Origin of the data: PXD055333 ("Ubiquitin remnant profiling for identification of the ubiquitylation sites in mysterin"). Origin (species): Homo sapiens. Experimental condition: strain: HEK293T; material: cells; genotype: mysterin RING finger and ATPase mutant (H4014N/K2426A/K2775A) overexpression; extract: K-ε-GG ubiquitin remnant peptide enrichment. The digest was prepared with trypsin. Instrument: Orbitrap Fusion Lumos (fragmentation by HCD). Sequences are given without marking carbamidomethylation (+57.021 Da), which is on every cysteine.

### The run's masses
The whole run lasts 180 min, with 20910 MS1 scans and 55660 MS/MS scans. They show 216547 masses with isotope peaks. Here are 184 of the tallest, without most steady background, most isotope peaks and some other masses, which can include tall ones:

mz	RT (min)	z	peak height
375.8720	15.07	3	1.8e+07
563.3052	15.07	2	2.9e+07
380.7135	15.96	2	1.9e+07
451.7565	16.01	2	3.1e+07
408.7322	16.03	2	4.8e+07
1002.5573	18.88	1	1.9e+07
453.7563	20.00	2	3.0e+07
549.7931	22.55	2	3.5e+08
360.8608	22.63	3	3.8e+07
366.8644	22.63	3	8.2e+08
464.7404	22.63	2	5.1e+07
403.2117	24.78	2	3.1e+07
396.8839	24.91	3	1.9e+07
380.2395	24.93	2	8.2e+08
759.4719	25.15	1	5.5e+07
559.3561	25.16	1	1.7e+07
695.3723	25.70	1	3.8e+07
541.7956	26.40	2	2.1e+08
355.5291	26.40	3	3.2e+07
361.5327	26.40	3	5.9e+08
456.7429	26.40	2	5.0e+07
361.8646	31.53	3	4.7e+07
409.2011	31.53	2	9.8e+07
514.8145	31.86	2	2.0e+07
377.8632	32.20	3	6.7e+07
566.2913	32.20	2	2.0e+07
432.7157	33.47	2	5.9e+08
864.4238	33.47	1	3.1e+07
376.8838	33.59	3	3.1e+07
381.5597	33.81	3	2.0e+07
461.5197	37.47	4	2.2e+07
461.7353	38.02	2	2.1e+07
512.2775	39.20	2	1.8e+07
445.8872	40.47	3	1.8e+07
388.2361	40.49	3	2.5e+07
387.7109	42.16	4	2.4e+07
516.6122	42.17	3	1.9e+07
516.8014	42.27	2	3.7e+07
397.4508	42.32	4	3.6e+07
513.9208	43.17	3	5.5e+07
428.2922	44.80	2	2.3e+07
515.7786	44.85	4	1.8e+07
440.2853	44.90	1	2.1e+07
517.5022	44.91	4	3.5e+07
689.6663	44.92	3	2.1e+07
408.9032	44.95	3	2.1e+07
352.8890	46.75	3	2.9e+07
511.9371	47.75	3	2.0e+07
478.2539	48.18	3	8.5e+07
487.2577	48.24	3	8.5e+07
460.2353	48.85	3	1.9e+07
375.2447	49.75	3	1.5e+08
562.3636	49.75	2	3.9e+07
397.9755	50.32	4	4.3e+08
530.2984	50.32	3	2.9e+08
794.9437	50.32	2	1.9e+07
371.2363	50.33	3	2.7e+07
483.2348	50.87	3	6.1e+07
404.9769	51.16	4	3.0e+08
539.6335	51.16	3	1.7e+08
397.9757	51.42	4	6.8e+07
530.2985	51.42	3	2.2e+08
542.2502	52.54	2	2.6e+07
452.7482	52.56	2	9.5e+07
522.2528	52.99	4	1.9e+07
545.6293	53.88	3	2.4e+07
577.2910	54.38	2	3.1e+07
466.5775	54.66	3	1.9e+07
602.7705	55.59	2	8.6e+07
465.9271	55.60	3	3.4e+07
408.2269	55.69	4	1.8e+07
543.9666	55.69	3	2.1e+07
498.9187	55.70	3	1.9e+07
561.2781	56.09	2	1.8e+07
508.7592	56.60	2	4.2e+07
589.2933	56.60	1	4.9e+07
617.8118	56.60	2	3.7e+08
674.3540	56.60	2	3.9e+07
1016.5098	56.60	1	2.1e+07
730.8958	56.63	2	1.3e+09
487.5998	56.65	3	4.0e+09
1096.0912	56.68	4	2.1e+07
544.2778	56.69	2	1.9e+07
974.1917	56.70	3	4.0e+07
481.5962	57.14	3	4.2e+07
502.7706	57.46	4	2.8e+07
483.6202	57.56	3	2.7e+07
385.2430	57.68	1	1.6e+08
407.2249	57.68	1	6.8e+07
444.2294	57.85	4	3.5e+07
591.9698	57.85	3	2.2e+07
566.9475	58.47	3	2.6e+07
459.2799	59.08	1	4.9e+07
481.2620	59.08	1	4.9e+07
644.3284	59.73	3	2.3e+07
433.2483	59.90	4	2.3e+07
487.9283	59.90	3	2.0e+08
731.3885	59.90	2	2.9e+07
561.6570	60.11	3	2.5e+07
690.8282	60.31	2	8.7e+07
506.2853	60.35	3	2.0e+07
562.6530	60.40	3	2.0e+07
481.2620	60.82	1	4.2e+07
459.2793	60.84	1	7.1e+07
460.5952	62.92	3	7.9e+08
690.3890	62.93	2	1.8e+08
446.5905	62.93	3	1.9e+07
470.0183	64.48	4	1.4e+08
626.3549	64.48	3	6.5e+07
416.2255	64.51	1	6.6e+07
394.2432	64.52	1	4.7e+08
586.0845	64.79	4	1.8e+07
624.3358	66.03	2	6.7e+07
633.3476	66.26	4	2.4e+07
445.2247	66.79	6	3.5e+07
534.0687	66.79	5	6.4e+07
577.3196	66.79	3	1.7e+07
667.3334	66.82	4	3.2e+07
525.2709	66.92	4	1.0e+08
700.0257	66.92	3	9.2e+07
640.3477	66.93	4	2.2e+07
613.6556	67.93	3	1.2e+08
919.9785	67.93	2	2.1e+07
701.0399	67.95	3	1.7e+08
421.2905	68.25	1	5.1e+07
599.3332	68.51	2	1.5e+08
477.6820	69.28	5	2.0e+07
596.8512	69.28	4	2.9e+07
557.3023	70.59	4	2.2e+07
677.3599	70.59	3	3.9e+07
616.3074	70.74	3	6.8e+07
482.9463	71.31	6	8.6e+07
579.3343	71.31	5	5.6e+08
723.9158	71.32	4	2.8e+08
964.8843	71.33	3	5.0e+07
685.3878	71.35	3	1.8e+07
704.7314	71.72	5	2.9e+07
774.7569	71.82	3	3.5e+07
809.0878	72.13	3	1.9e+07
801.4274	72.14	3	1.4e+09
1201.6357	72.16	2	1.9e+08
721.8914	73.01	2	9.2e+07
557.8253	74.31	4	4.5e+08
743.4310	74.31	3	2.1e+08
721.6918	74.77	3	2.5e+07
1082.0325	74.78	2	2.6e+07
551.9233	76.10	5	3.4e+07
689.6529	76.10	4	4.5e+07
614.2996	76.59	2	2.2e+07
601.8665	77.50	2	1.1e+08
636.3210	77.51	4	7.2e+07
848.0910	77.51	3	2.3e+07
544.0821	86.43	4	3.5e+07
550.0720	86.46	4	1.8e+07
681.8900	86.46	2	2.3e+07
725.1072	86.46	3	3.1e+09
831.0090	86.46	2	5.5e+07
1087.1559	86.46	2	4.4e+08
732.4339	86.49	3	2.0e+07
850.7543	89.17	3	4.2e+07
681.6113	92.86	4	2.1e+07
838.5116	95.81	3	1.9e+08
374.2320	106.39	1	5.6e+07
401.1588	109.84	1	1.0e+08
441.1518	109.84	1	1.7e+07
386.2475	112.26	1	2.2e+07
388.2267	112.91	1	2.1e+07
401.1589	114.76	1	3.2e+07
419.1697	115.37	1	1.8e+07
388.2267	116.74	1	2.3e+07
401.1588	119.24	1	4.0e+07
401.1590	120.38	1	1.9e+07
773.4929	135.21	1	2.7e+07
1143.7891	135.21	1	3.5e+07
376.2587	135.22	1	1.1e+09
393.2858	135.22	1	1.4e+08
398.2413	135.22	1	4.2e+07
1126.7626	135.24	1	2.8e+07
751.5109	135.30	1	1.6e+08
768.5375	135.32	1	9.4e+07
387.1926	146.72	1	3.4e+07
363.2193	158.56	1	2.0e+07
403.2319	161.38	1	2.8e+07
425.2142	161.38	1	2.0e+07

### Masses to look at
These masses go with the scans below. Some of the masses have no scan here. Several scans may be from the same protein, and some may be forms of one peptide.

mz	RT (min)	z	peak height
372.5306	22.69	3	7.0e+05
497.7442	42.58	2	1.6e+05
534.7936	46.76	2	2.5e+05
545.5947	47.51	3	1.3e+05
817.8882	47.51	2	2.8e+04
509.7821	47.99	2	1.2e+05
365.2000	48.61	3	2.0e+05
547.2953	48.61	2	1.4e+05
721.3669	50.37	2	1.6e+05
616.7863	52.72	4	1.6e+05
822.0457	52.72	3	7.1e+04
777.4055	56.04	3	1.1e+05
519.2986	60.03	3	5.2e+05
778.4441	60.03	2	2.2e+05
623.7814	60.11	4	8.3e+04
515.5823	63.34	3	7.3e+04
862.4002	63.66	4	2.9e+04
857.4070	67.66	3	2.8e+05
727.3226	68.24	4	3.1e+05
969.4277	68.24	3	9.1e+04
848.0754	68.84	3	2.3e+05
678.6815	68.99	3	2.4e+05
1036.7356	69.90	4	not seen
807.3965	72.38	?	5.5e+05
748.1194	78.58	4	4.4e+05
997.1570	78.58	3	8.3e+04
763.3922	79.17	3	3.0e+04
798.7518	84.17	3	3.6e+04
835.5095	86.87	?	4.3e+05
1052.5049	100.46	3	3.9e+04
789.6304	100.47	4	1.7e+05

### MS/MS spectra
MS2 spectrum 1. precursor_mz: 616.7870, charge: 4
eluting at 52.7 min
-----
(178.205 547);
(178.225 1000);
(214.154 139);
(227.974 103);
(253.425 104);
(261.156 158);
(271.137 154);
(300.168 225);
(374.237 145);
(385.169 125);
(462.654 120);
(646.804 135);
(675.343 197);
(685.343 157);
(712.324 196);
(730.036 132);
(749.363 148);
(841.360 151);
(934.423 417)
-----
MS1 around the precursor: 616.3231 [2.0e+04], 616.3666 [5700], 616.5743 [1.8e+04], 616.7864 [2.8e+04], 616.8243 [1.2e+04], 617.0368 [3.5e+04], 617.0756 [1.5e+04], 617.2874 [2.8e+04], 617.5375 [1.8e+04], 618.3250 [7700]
Shortlist:
* GK(gg)PTGEVEEMTEKPEMTAEEK, probability 0.90
Assignments:
934.423 y8
646.804 y11^2+
712.324 y12^2+
841.360 y14^2+
300.168 b2
385.169 PTGE internal

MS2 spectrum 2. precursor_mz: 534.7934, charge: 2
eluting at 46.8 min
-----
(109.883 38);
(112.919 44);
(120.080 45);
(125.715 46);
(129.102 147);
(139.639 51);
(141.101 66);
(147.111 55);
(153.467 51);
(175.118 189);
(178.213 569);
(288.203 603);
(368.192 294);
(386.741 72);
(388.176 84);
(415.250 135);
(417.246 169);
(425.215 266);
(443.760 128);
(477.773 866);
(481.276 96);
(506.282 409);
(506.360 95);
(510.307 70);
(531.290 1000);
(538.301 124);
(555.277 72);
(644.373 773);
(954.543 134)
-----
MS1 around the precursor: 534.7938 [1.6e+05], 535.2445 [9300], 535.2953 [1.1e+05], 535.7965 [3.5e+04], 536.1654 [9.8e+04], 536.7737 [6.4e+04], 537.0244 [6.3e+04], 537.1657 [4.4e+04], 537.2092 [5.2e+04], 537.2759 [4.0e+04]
Shortlist:
* (pyro)-QAK(gg)INEIR, probability 0.99
Assignments:
175.118 y1
288.203 y2
417.246 y3
531.290 y4
644.373 y5
443.760 y6^2+
425.215 b3
538.301 b4
510.307 a4

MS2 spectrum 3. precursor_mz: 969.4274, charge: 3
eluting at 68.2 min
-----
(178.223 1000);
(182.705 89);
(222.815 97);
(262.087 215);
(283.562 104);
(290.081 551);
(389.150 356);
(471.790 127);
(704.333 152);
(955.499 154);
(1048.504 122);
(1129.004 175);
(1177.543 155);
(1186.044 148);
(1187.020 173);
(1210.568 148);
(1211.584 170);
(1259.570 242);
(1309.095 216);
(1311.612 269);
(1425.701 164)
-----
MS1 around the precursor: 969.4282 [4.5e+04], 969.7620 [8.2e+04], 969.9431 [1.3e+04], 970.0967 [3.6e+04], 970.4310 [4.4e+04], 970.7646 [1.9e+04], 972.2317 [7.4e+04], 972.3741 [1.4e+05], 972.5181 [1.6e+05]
Shortlist:
* CEVFDDEEESK(gg)LTYTEIHQEYK, probability 0.90
Assignments:
704.333 y5
1210.568 y9
1311.612 y10
1186.044 y18^2+
1259.570 y19^2+
1309.095 y20^2+
290.081 b2
389.150 b3
262.087 a2

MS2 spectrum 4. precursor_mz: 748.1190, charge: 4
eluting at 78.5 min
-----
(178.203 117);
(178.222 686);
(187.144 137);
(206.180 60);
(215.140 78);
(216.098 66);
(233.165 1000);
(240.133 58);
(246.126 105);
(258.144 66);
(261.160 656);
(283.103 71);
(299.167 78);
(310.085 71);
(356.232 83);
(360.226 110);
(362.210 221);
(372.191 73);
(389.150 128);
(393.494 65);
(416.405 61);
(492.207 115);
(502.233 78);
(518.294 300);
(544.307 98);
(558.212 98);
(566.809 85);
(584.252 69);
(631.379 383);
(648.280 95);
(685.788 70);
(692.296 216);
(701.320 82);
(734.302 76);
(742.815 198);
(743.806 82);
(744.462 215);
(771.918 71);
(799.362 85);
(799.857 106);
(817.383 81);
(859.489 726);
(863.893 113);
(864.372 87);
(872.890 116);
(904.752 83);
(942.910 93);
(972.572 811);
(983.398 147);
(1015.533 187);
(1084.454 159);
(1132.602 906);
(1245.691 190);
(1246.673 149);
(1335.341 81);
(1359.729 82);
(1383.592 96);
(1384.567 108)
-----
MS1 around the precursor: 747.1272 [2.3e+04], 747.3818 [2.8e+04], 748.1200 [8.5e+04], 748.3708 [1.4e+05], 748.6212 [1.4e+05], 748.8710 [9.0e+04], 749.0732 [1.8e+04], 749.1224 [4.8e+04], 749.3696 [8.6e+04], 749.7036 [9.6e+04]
Shortlist:
* FLTPCYHPNVDTQGNICLDILK(gg)EK, probability 0.90
Assignments:
518.294 y3
631.379 y4
744.462 y5
859.489 y6
972.572 y7
1132.602 y8
566.809 y8^2+
1245.691 y9
1359.729 y10
261.160 b2
362.210 b3
872.890 b15^2+
258.144 y2-H2O
863.893 b15-H2O^2+
864.372 b15-NH3^2+
233.165 a2
187.144 LT-CO internal
215.140 LT internal
356.232 LK(gg) internal
389.150 CLD internal
502.233 ICLD internal
558.212 PCYH internal

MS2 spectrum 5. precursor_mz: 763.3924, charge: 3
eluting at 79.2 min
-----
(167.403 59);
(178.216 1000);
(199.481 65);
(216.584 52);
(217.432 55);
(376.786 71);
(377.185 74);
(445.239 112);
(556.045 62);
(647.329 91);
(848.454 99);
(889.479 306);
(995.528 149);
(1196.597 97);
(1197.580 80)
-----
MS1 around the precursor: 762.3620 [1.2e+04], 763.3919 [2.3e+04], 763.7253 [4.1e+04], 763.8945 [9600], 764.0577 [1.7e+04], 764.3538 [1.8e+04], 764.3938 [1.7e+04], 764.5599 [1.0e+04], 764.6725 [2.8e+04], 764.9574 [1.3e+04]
Shortlist:
* YK(gg)LSLEFPSGYPYNAPTVK, probability 0.60
* anything else, probability 0.40
Assignments:
889.479 y8
445.239 y8^2+
1196.597 y11
647.329 y12^2+
848.454 b6
995.528 b7

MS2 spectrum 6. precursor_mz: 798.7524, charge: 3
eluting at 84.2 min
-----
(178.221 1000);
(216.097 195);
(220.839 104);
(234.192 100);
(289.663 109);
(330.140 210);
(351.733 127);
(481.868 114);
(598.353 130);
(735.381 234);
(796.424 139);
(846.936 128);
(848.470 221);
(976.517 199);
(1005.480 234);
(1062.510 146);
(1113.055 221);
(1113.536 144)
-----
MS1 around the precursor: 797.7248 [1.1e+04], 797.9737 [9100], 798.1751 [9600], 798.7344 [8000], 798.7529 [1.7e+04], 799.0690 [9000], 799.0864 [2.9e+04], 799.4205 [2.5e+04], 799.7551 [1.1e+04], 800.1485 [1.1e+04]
Shortlist:
* SQNIFLTK(gg)DGTVQLGDFGIAR, probability 0.90
Assignments:
735.381 y7
848.470 y8
976.517 y9
216.097 b2
330.140 b3

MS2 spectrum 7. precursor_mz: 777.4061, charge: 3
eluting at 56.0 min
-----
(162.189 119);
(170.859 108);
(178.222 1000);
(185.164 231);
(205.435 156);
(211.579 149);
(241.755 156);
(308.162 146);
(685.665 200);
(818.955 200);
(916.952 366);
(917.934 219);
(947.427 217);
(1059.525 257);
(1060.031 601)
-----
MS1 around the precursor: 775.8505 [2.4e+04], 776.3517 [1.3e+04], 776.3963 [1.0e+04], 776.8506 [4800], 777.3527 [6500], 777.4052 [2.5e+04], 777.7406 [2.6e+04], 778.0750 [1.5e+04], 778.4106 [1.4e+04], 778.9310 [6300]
Shortlist:
* VIWVK(gg)TPKPGYPSSEEPSSK, probability 0.45
* VIWVKTPK(gg)PGYPSSEEPSSK, probability 0.15
* anything else, probability 0.40
The site of the modification is ambiguous.
Assignments for the leading candidate:
947.427 y9
916.952 y16^2+
1059.525 y18^2+
818.955 b14-H2O^2+
185.164 a2
1060.031 y18^2+ 13C

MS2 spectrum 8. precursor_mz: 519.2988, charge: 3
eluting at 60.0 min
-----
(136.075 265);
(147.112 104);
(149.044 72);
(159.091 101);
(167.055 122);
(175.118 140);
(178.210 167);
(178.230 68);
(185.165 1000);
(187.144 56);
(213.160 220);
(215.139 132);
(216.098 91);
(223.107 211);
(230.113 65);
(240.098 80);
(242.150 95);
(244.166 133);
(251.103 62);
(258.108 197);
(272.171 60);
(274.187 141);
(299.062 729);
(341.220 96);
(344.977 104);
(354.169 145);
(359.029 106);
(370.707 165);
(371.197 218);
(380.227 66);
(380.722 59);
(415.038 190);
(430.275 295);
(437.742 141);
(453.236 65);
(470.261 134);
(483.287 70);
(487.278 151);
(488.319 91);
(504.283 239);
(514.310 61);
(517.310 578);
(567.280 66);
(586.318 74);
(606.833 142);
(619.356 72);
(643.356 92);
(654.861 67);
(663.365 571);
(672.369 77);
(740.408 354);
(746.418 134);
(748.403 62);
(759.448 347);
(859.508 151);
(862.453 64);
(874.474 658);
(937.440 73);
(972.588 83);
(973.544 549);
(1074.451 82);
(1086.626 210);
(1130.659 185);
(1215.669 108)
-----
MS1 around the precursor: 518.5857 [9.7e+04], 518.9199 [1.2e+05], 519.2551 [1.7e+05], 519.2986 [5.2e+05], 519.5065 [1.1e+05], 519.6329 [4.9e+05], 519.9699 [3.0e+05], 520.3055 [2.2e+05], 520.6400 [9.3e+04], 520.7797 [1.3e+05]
Shortlist:
* VIQEIVDK(gg)SGVVR, probability 0.99
Assignments:
175.118 y1
274.187 y2
430.275 y4
517.310 y5
759.448 y6
380.227 y6^2+
874.474 y7
437.742 y7^2+
973.544 y8
487.278 y8^2+
1086.626 y9
1215.669 y10
672.369 y11^2+
213.160 b2
341.220 b3
470.261 b4
663.365 y11-H2O^2+
453.236 b4-NH3
185.165 a2
230.113 QE-CO internal
240.098 QE-H2O internal
242.150 IQ internal
258.108 QE internal

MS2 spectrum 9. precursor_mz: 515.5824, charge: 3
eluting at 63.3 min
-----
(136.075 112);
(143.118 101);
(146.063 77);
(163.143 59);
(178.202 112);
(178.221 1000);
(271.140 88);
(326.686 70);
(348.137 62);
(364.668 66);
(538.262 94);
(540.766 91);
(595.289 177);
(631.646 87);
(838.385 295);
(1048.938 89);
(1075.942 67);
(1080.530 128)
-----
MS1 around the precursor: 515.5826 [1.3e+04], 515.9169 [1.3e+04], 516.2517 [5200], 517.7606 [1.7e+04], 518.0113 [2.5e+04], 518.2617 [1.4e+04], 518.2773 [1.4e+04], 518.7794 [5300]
Shortlist:
* MSFVK(gg)GWGAEYR, probability 0.90
Assignments:
538.262 y4
595.289 y5
838.385 y7
1080.530 y8
540.766 y8^2+
348.137 b3-H2O
136.075 imm. Y

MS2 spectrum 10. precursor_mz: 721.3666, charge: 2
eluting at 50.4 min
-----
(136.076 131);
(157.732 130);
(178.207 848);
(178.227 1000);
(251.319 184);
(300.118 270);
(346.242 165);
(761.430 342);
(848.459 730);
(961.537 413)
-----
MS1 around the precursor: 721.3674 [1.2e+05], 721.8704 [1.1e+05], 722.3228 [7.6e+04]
Shortlist:
* ESTYLSSLK(gg)GSR, probability 0.90
Assignments:
761.430 y6
848.459 y7
961.537 y8
300.118 b3-H2O
136.076 imm. Y

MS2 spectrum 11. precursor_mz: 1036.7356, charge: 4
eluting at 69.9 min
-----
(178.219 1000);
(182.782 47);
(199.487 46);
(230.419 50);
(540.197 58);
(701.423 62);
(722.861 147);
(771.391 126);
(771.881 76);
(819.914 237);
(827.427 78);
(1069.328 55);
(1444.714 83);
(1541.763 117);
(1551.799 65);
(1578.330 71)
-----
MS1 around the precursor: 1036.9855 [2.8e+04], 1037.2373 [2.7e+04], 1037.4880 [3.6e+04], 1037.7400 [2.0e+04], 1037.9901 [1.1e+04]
Shortlist:
* AAEAAASAYYNPGNPHNVYMPTSQPPPPPYYPPEDK(gg)K, probability 0.55
* anything else, probability 0.45
Assignments:
827.427 y6
1444.714 y11
722.861 y11^2+
1541.763 y12
771.391 y12^2+
819.914 y13^2+

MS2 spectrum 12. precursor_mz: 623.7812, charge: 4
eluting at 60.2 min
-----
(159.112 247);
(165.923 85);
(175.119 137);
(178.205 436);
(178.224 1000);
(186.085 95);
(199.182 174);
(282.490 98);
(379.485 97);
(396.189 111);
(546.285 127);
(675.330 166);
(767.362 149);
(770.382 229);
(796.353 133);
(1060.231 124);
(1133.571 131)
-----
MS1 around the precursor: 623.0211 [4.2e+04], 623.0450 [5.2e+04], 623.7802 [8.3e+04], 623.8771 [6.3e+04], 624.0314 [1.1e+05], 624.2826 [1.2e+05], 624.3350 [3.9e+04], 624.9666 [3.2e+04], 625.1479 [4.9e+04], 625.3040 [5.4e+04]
Shortlist:
* SVGHIFEMDDNDSQK(gg)EEEIR, probability 0.90
Assignments:
175.119 y1
546.285 y4
675.330 y5
770.382 b7
159.112 a2

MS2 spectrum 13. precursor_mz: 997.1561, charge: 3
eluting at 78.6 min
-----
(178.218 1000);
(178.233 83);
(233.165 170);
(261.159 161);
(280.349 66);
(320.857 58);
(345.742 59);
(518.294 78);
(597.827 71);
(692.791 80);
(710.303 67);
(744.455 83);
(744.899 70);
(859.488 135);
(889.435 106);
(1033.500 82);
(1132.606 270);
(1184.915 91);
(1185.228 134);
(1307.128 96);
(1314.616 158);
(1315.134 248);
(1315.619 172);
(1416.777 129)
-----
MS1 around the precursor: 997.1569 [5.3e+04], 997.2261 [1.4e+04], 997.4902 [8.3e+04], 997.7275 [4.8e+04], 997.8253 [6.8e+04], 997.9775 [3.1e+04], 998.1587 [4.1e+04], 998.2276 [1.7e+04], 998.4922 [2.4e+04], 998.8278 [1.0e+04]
The same neutral mass as scan 4, at another charge and at about the same time. The peaks in common include that scan's b2, y3, y5, y6 and y8.
Shortlist:
* FLTPCYHPNVDTQGNICLDILK(gg)EK, probability 0.90
Assignments:
518.294 y3
744.455 y5
859.488 y6
1132.606 y8
1416.777 y11
1314.616 y21^2+
261.159 b2
233.165 a2

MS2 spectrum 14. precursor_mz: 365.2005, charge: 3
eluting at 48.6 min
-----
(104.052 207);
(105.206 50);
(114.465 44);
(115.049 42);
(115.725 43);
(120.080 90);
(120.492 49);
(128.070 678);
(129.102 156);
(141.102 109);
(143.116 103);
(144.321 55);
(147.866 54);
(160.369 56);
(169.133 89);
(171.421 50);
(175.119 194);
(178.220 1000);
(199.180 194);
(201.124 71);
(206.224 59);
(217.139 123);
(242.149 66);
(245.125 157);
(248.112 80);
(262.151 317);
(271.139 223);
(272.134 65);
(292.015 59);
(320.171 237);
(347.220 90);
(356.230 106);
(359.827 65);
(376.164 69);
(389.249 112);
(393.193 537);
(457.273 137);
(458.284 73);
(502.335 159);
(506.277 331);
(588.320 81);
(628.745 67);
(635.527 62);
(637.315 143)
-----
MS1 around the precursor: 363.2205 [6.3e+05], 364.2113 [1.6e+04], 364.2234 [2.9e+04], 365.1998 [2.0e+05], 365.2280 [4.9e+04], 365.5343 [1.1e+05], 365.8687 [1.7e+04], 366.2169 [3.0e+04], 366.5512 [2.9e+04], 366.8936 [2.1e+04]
Shortlist:
* TK(gg)LMLMSR, probability 0.99
Assignments:
175.119 y1
262.151 y2
393.193 y3
506.277 y4
637.315 y5
457.273 b3
588.320 b4
245.125 y2-NH3
376.164 y3-NH3
104.052 imm. M

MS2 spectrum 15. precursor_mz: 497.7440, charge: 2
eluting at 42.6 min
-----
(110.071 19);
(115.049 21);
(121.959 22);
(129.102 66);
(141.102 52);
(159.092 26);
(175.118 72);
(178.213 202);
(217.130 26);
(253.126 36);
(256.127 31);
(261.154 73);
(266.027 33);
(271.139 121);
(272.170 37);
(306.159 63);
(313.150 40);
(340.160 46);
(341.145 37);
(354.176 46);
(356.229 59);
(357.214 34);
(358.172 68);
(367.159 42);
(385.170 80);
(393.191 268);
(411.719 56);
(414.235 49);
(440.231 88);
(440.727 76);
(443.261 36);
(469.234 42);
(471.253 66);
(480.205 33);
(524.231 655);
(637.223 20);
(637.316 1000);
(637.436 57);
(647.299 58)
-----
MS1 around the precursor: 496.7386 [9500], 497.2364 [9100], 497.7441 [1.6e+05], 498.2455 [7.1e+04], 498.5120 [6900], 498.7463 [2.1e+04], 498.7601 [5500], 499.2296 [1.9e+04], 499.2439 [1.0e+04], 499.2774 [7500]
Shortlist:
* DK(gg)LMSMR, probability 0.99
Assignments:
175.118 y1
306.159 y2
393.191 y3
524.231 y4
637.316 y5
440.231 y6^2+
358.172 b2
471.253 b3
340.160 b2-H2O
341.145 b2-NH3
443.261 a3
356.229 K(gg)L internal

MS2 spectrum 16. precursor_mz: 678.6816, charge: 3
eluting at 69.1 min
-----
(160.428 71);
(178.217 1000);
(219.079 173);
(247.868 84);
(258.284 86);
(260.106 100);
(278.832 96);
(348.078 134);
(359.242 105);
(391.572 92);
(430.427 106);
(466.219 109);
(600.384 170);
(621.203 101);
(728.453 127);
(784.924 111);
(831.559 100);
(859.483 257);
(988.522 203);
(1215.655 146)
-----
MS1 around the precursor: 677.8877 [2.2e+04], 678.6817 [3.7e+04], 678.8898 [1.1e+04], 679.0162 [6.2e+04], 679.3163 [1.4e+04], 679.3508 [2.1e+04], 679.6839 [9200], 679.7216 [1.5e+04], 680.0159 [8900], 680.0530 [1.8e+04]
Shortlist:
* AM(ox)MVQK(gg)NIEMQLQAIR, probability 0.85
* anything else, probability 0.15
Assignments:
359.242 y3
600.384 y5
728.453 y6
859.483 y7
988.522 y8
1215.655 y10
219.079 b2
784.924 y12-NH3^2+

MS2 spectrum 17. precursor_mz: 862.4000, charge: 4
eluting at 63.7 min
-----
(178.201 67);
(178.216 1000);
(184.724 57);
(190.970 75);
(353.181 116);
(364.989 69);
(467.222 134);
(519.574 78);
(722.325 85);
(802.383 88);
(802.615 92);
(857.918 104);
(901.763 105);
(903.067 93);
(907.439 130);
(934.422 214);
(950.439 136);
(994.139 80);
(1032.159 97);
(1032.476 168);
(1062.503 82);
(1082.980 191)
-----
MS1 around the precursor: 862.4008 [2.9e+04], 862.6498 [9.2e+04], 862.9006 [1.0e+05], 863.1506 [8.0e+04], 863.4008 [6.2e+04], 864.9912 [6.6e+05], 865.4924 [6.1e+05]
Shortlist:
* (pyro)-QIQNMEQK(gg)GKPTGEVEEMTEKPEMTAEEK, probability 0.45
* (pyro)-QIQNMEQKGK(gg)PTGEVEEMTEKPEMTAEEK, probability 0.45
The site of the modification is ambiguous.
Assignments for the leading candidate:
934.422 y8
1062.503 y9
1082.980 y19^2+
722.325 y19^3+
907.439 y23^3+
950.439 y24^3+
353.181 b3
467.222 b4

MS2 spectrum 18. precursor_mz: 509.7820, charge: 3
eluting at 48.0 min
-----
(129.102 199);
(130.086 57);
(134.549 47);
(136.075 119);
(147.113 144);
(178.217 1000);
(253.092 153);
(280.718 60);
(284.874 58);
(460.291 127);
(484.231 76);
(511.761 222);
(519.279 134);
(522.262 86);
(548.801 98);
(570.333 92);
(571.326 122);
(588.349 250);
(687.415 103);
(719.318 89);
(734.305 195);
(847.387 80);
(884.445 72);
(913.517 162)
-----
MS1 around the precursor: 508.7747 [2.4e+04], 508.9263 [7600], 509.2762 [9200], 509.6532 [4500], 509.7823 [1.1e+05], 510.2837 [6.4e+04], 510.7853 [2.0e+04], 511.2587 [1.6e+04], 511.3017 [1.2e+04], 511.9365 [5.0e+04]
Shortlist: unidentified

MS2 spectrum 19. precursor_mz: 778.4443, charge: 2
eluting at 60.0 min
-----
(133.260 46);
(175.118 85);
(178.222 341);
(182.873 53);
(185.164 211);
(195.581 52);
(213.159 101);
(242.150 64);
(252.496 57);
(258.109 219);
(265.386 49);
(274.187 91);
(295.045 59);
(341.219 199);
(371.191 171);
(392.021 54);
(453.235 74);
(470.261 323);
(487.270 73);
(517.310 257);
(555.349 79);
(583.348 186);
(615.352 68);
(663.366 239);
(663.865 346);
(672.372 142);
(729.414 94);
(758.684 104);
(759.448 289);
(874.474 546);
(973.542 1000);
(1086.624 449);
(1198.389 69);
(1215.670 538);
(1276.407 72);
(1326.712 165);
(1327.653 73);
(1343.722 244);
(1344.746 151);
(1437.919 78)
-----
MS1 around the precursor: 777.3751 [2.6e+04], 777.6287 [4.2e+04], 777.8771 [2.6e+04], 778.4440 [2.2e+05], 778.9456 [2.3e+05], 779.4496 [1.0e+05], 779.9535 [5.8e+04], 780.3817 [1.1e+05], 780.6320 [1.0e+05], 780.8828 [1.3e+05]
The same neutral mass as scan 8, in a different charge state and at about the same time. The peaks in common include scan 8's y5, y6, y7, y8, y8^2+, y9, y10 and y11^2+.
Shortlist:
* VIQEIVDK(gg)SGVVR, probability 0.99
Assignments:
175.118 y1
274.187 y2
517.310 y5
759.448 y6
874.474 y7
973.542 y8
487.270 y8^2+
1086.624 y9
1215.670 y10
1343.722 y11
672.372 y11^2+
213.159 b2
341.219 b3
470.261 b4
583.348 b5
1326.712 y11-NH3
663.366 y11-H2O^2+
453.235 b4-NH3
185.164 a2
555.349 a5
242.150 IQ internal
258.109 QE internal
371.191 IQE internal
663.865 y11-H2O^2+ 13C

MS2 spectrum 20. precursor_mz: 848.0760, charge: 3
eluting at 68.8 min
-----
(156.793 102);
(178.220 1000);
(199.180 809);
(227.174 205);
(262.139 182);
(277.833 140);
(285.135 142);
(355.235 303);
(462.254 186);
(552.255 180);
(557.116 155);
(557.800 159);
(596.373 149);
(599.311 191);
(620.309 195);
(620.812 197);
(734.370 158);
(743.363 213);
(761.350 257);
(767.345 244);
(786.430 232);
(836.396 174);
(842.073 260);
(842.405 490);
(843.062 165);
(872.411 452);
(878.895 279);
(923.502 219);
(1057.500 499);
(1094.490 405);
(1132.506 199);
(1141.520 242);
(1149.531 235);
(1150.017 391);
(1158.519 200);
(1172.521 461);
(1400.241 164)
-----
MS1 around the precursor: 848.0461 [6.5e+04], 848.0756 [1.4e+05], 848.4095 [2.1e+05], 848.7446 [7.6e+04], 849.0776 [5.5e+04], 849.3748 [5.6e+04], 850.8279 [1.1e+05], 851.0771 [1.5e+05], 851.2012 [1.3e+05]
Shortlist:
* LIQFHFHW(kyn)GSLDGQGSEHTVDK, probability 0.35
* anything else, probability 0.65
Assignments:
262.139 y2
462.254 y4
599.311 y5
872.411 y8
1057.500 y10
1172.521 y11
878.895 y16^2+
1094.490 y19^2+
1158.519 y20^2+
227.174 b2
355.235 b3
786.430 b6
743.363 b12^2+
1149.531 y20-H2O^2+
1150.017 y20-NH3^2+
620.309 b10-H2O^2+
734.370 b12-H2O^2+
199.180 a2
842.073 prec-H2O^3+
842.405 prec-NH3^3+
285.135 FH internal
620.812 b10-H2O^2+ 13C

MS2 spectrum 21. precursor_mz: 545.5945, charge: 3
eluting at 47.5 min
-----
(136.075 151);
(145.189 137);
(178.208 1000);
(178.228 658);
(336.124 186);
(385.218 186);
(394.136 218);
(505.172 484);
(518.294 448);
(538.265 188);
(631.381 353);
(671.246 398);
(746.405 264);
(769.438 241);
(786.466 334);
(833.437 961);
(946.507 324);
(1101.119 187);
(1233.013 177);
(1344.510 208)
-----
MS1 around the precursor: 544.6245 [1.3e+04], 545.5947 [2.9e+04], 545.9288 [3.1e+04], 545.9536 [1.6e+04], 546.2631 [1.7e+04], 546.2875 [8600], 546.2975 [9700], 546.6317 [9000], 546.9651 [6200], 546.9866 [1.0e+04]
Shortlist:
* CSEQPSISDIK(gg)EK, probability 0.85
* CSEQPSISDIKEK(gg), probability 0.10
The site of the modification is ambiguous.
Assignments for the leading candidate:
518.294 y3
631.381 y4
746.405 y5
833.437 y6
505.172 b4
671.246 b6-H2O

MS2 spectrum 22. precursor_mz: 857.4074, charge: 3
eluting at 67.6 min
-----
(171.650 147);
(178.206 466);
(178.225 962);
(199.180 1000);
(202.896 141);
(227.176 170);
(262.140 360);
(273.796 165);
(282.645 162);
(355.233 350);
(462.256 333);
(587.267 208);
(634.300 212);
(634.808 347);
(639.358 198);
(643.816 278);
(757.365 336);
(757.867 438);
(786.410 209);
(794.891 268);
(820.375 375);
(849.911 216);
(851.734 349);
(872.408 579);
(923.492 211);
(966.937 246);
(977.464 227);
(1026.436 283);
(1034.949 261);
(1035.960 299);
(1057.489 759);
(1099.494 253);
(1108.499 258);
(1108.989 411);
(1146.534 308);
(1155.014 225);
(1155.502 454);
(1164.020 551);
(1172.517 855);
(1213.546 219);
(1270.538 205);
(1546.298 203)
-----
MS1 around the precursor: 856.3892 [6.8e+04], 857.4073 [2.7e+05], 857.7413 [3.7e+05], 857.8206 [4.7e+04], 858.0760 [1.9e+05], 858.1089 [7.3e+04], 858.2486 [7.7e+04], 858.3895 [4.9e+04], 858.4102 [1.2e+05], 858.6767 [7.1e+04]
Shortlist:
* LIQFHFHW(diox)GSLDGQGSEHTVDK, probability 0.35
* anything else, probability 0.65
Assignments:
262.140 y2
462.256 y4
872.408 y8
1057.489 y10
1172.517 y11
1034.949 y18^2+
1108.499 y19^2+
227.176 b2
355.233 b3
639.358 b5
923.492 b7
757.365 b12^2+
849.911 b14^2+
1155.502 y11-NH3
1026.436 y18-NH3^2+
1099.494 y19-H2O^2+
1164.020 y20-NH3^2+
634.300 b10-H2O^2+
1146.534 b20-NH3^2+
199.180 a2
851.734 prec-NH3^3+
757.867 b12^2+ 13C

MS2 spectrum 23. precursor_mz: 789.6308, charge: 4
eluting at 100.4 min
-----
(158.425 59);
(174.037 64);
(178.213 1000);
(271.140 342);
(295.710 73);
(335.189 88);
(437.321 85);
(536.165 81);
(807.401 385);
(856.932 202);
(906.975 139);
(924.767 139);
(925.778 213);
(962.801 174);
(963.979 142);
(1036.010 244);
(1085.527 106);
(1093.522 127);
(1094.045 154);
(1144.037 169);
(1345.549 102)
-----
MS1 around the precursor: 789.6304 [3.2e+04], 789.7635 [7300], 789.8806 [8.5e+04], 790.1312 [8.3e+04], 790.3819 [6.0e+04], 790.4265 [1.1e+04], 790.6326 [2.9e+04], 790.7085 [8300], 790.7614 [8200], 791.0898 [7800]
Shortlist:
* NGVLPDCLTDGSDVVSDLEHEEMK(gg)ILR, probability 0.90
Assignments:
807.401 y12^2+
856.932 y13^2+
963.979 y15^2+
1036.010 y17^2+
1093.522 y18^2+
1144.037 y19^2+
924.767 y23^3+
271.140 b3

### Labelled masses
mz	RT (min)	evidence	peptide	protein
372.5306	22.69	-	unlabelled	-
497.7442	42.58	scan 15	DK(gg)LMSMR	CFAP36
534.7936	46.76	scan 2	(pyro)-QAK(gg)INEIR	HLTF
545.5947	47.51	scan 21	CSEQPSISDIK(gg)EK (site uncertain)	HLTF
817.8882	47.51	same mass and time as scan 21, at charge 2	CSEQPSISDIK(gg)EK (site uncertain)	HLTF
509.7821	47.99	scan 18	unlabelled	-
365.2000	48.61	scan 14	TK(gg)LMLMSR	FXR1
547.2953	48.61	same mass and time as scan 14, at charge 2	TK(gg)LMLMSR	FXR1
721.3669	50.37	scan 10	ESTYLSSLK(gg)GSR	NAB2
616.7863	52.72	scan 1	GK(gg)PTGEVEEMTEKPEMTAEEK	CFAP36
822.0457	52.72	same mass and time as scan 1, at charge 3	GK(gg)PTGEVEEMTEKPEMTAEEK	CFAP36
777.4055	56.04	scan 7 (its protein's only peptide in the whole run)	VIWVK(gg)TPKPGYPSSEEPSSK (only a guess)	FAM193B, if the peptide is right (rests on one peptide)
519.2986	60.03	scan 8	VIQEIVDK(gg)SGVVR	FXR1 (or a close relative)
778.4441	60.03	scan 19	VIQEIVDK(gg)SGVVR	FXR1 (or a close relative)
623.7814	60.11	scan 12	SVGHIFEMDDNDSQK(gg)EEEIR	NAB2
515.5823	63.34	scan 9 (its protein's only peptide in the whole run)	MSFVK(gg)GWGAEYR	SMAD2 (or a close relative) (rests on one peptide)
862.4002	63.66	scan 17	(pyro)-QIQNMEQK(gg)GKPTGEVEEMTEKPEMTAEEK (site uncertain)	CFAP36
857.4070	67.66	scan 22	LIQFHFHW(diox)GSLDGQGSEHTVDK (only a guess)	CA2, if the peptide is right
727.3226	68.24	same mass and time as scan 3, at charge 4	CEVFDDEEESK(gg)LTYTEIHQEYK	CFAP36
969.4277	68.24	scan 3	CEVFDDEEESK(gg)LTYTEIHQEYK	CFAP36
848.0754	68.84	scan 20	LIQFHFHW(kyn)GSLDGQGSEHTVDK (only a guess)	CA2, if the peptide is right
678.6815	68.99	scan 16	AM(ox)MVQK(gg)NIEMQLQAIR	CFAP36
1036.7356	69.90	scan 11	AAEAAASAYYNPGNPHNVYMPTSQPPPPPYYPPEDK(gg)K (uncertain)	WBP2, if the peptide is right
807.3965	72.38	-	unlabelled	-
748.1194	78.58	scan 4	FLTPCYHPNVDTQGNICLDILK(gg)EK	UBE2C
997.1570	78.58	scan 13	FLTPCYHPNVDTQGNICLDILK(gg)EK	UBE2C
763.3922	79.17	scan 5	YK(gg)LSLEFPSGYPYNAPTVK (uncertain)	UBE2C, if the peptide is right
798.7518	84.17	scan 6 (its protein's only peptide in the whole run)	SQNIFLTK(gg)DGTVQLGDFGIAR	NEK1 (rests on one peptide)
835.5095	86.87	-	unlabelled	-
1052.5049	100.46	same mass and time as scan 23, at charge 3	NGVLPDCLTDGSDVVSDLEHEEMK(gg)ILR	CFAP36
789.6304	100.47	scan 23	NGVLPDCLTDGSDVVSDLEHEEMK(gg)ILR	CFAP36

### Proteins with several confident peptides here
- Scans 1, 3, 15, 16, 17 and 23: 6 peptides of Cilia- and flagella-associated protein 36 (CFAP36, Q96G28). These scans cover residues 37-58, 111-126, 132-158, 281-287 and 294-322 of its 342 residues.
- Scans 2 and 21: 2 peptides of Helicase-like transcription factor (HLTF, Q14527). These scans cover residues 360-372 and 997-1004 of its 1009 residues.
- Scans 8, 14 and 19: 2 peptides of RNA-binding protein FXR1 (FXR1, P51114). These scans cover residues 194-201 and 303-315 of its 621 residues. 1 of the peptides could also come from a close relative.
- Scans 10 and 12: 2 peptides of NGFI-A-binding protein 2 (NAB2, Q15742). These scans cover residues 277-296 and 353-364 of its 525 residues.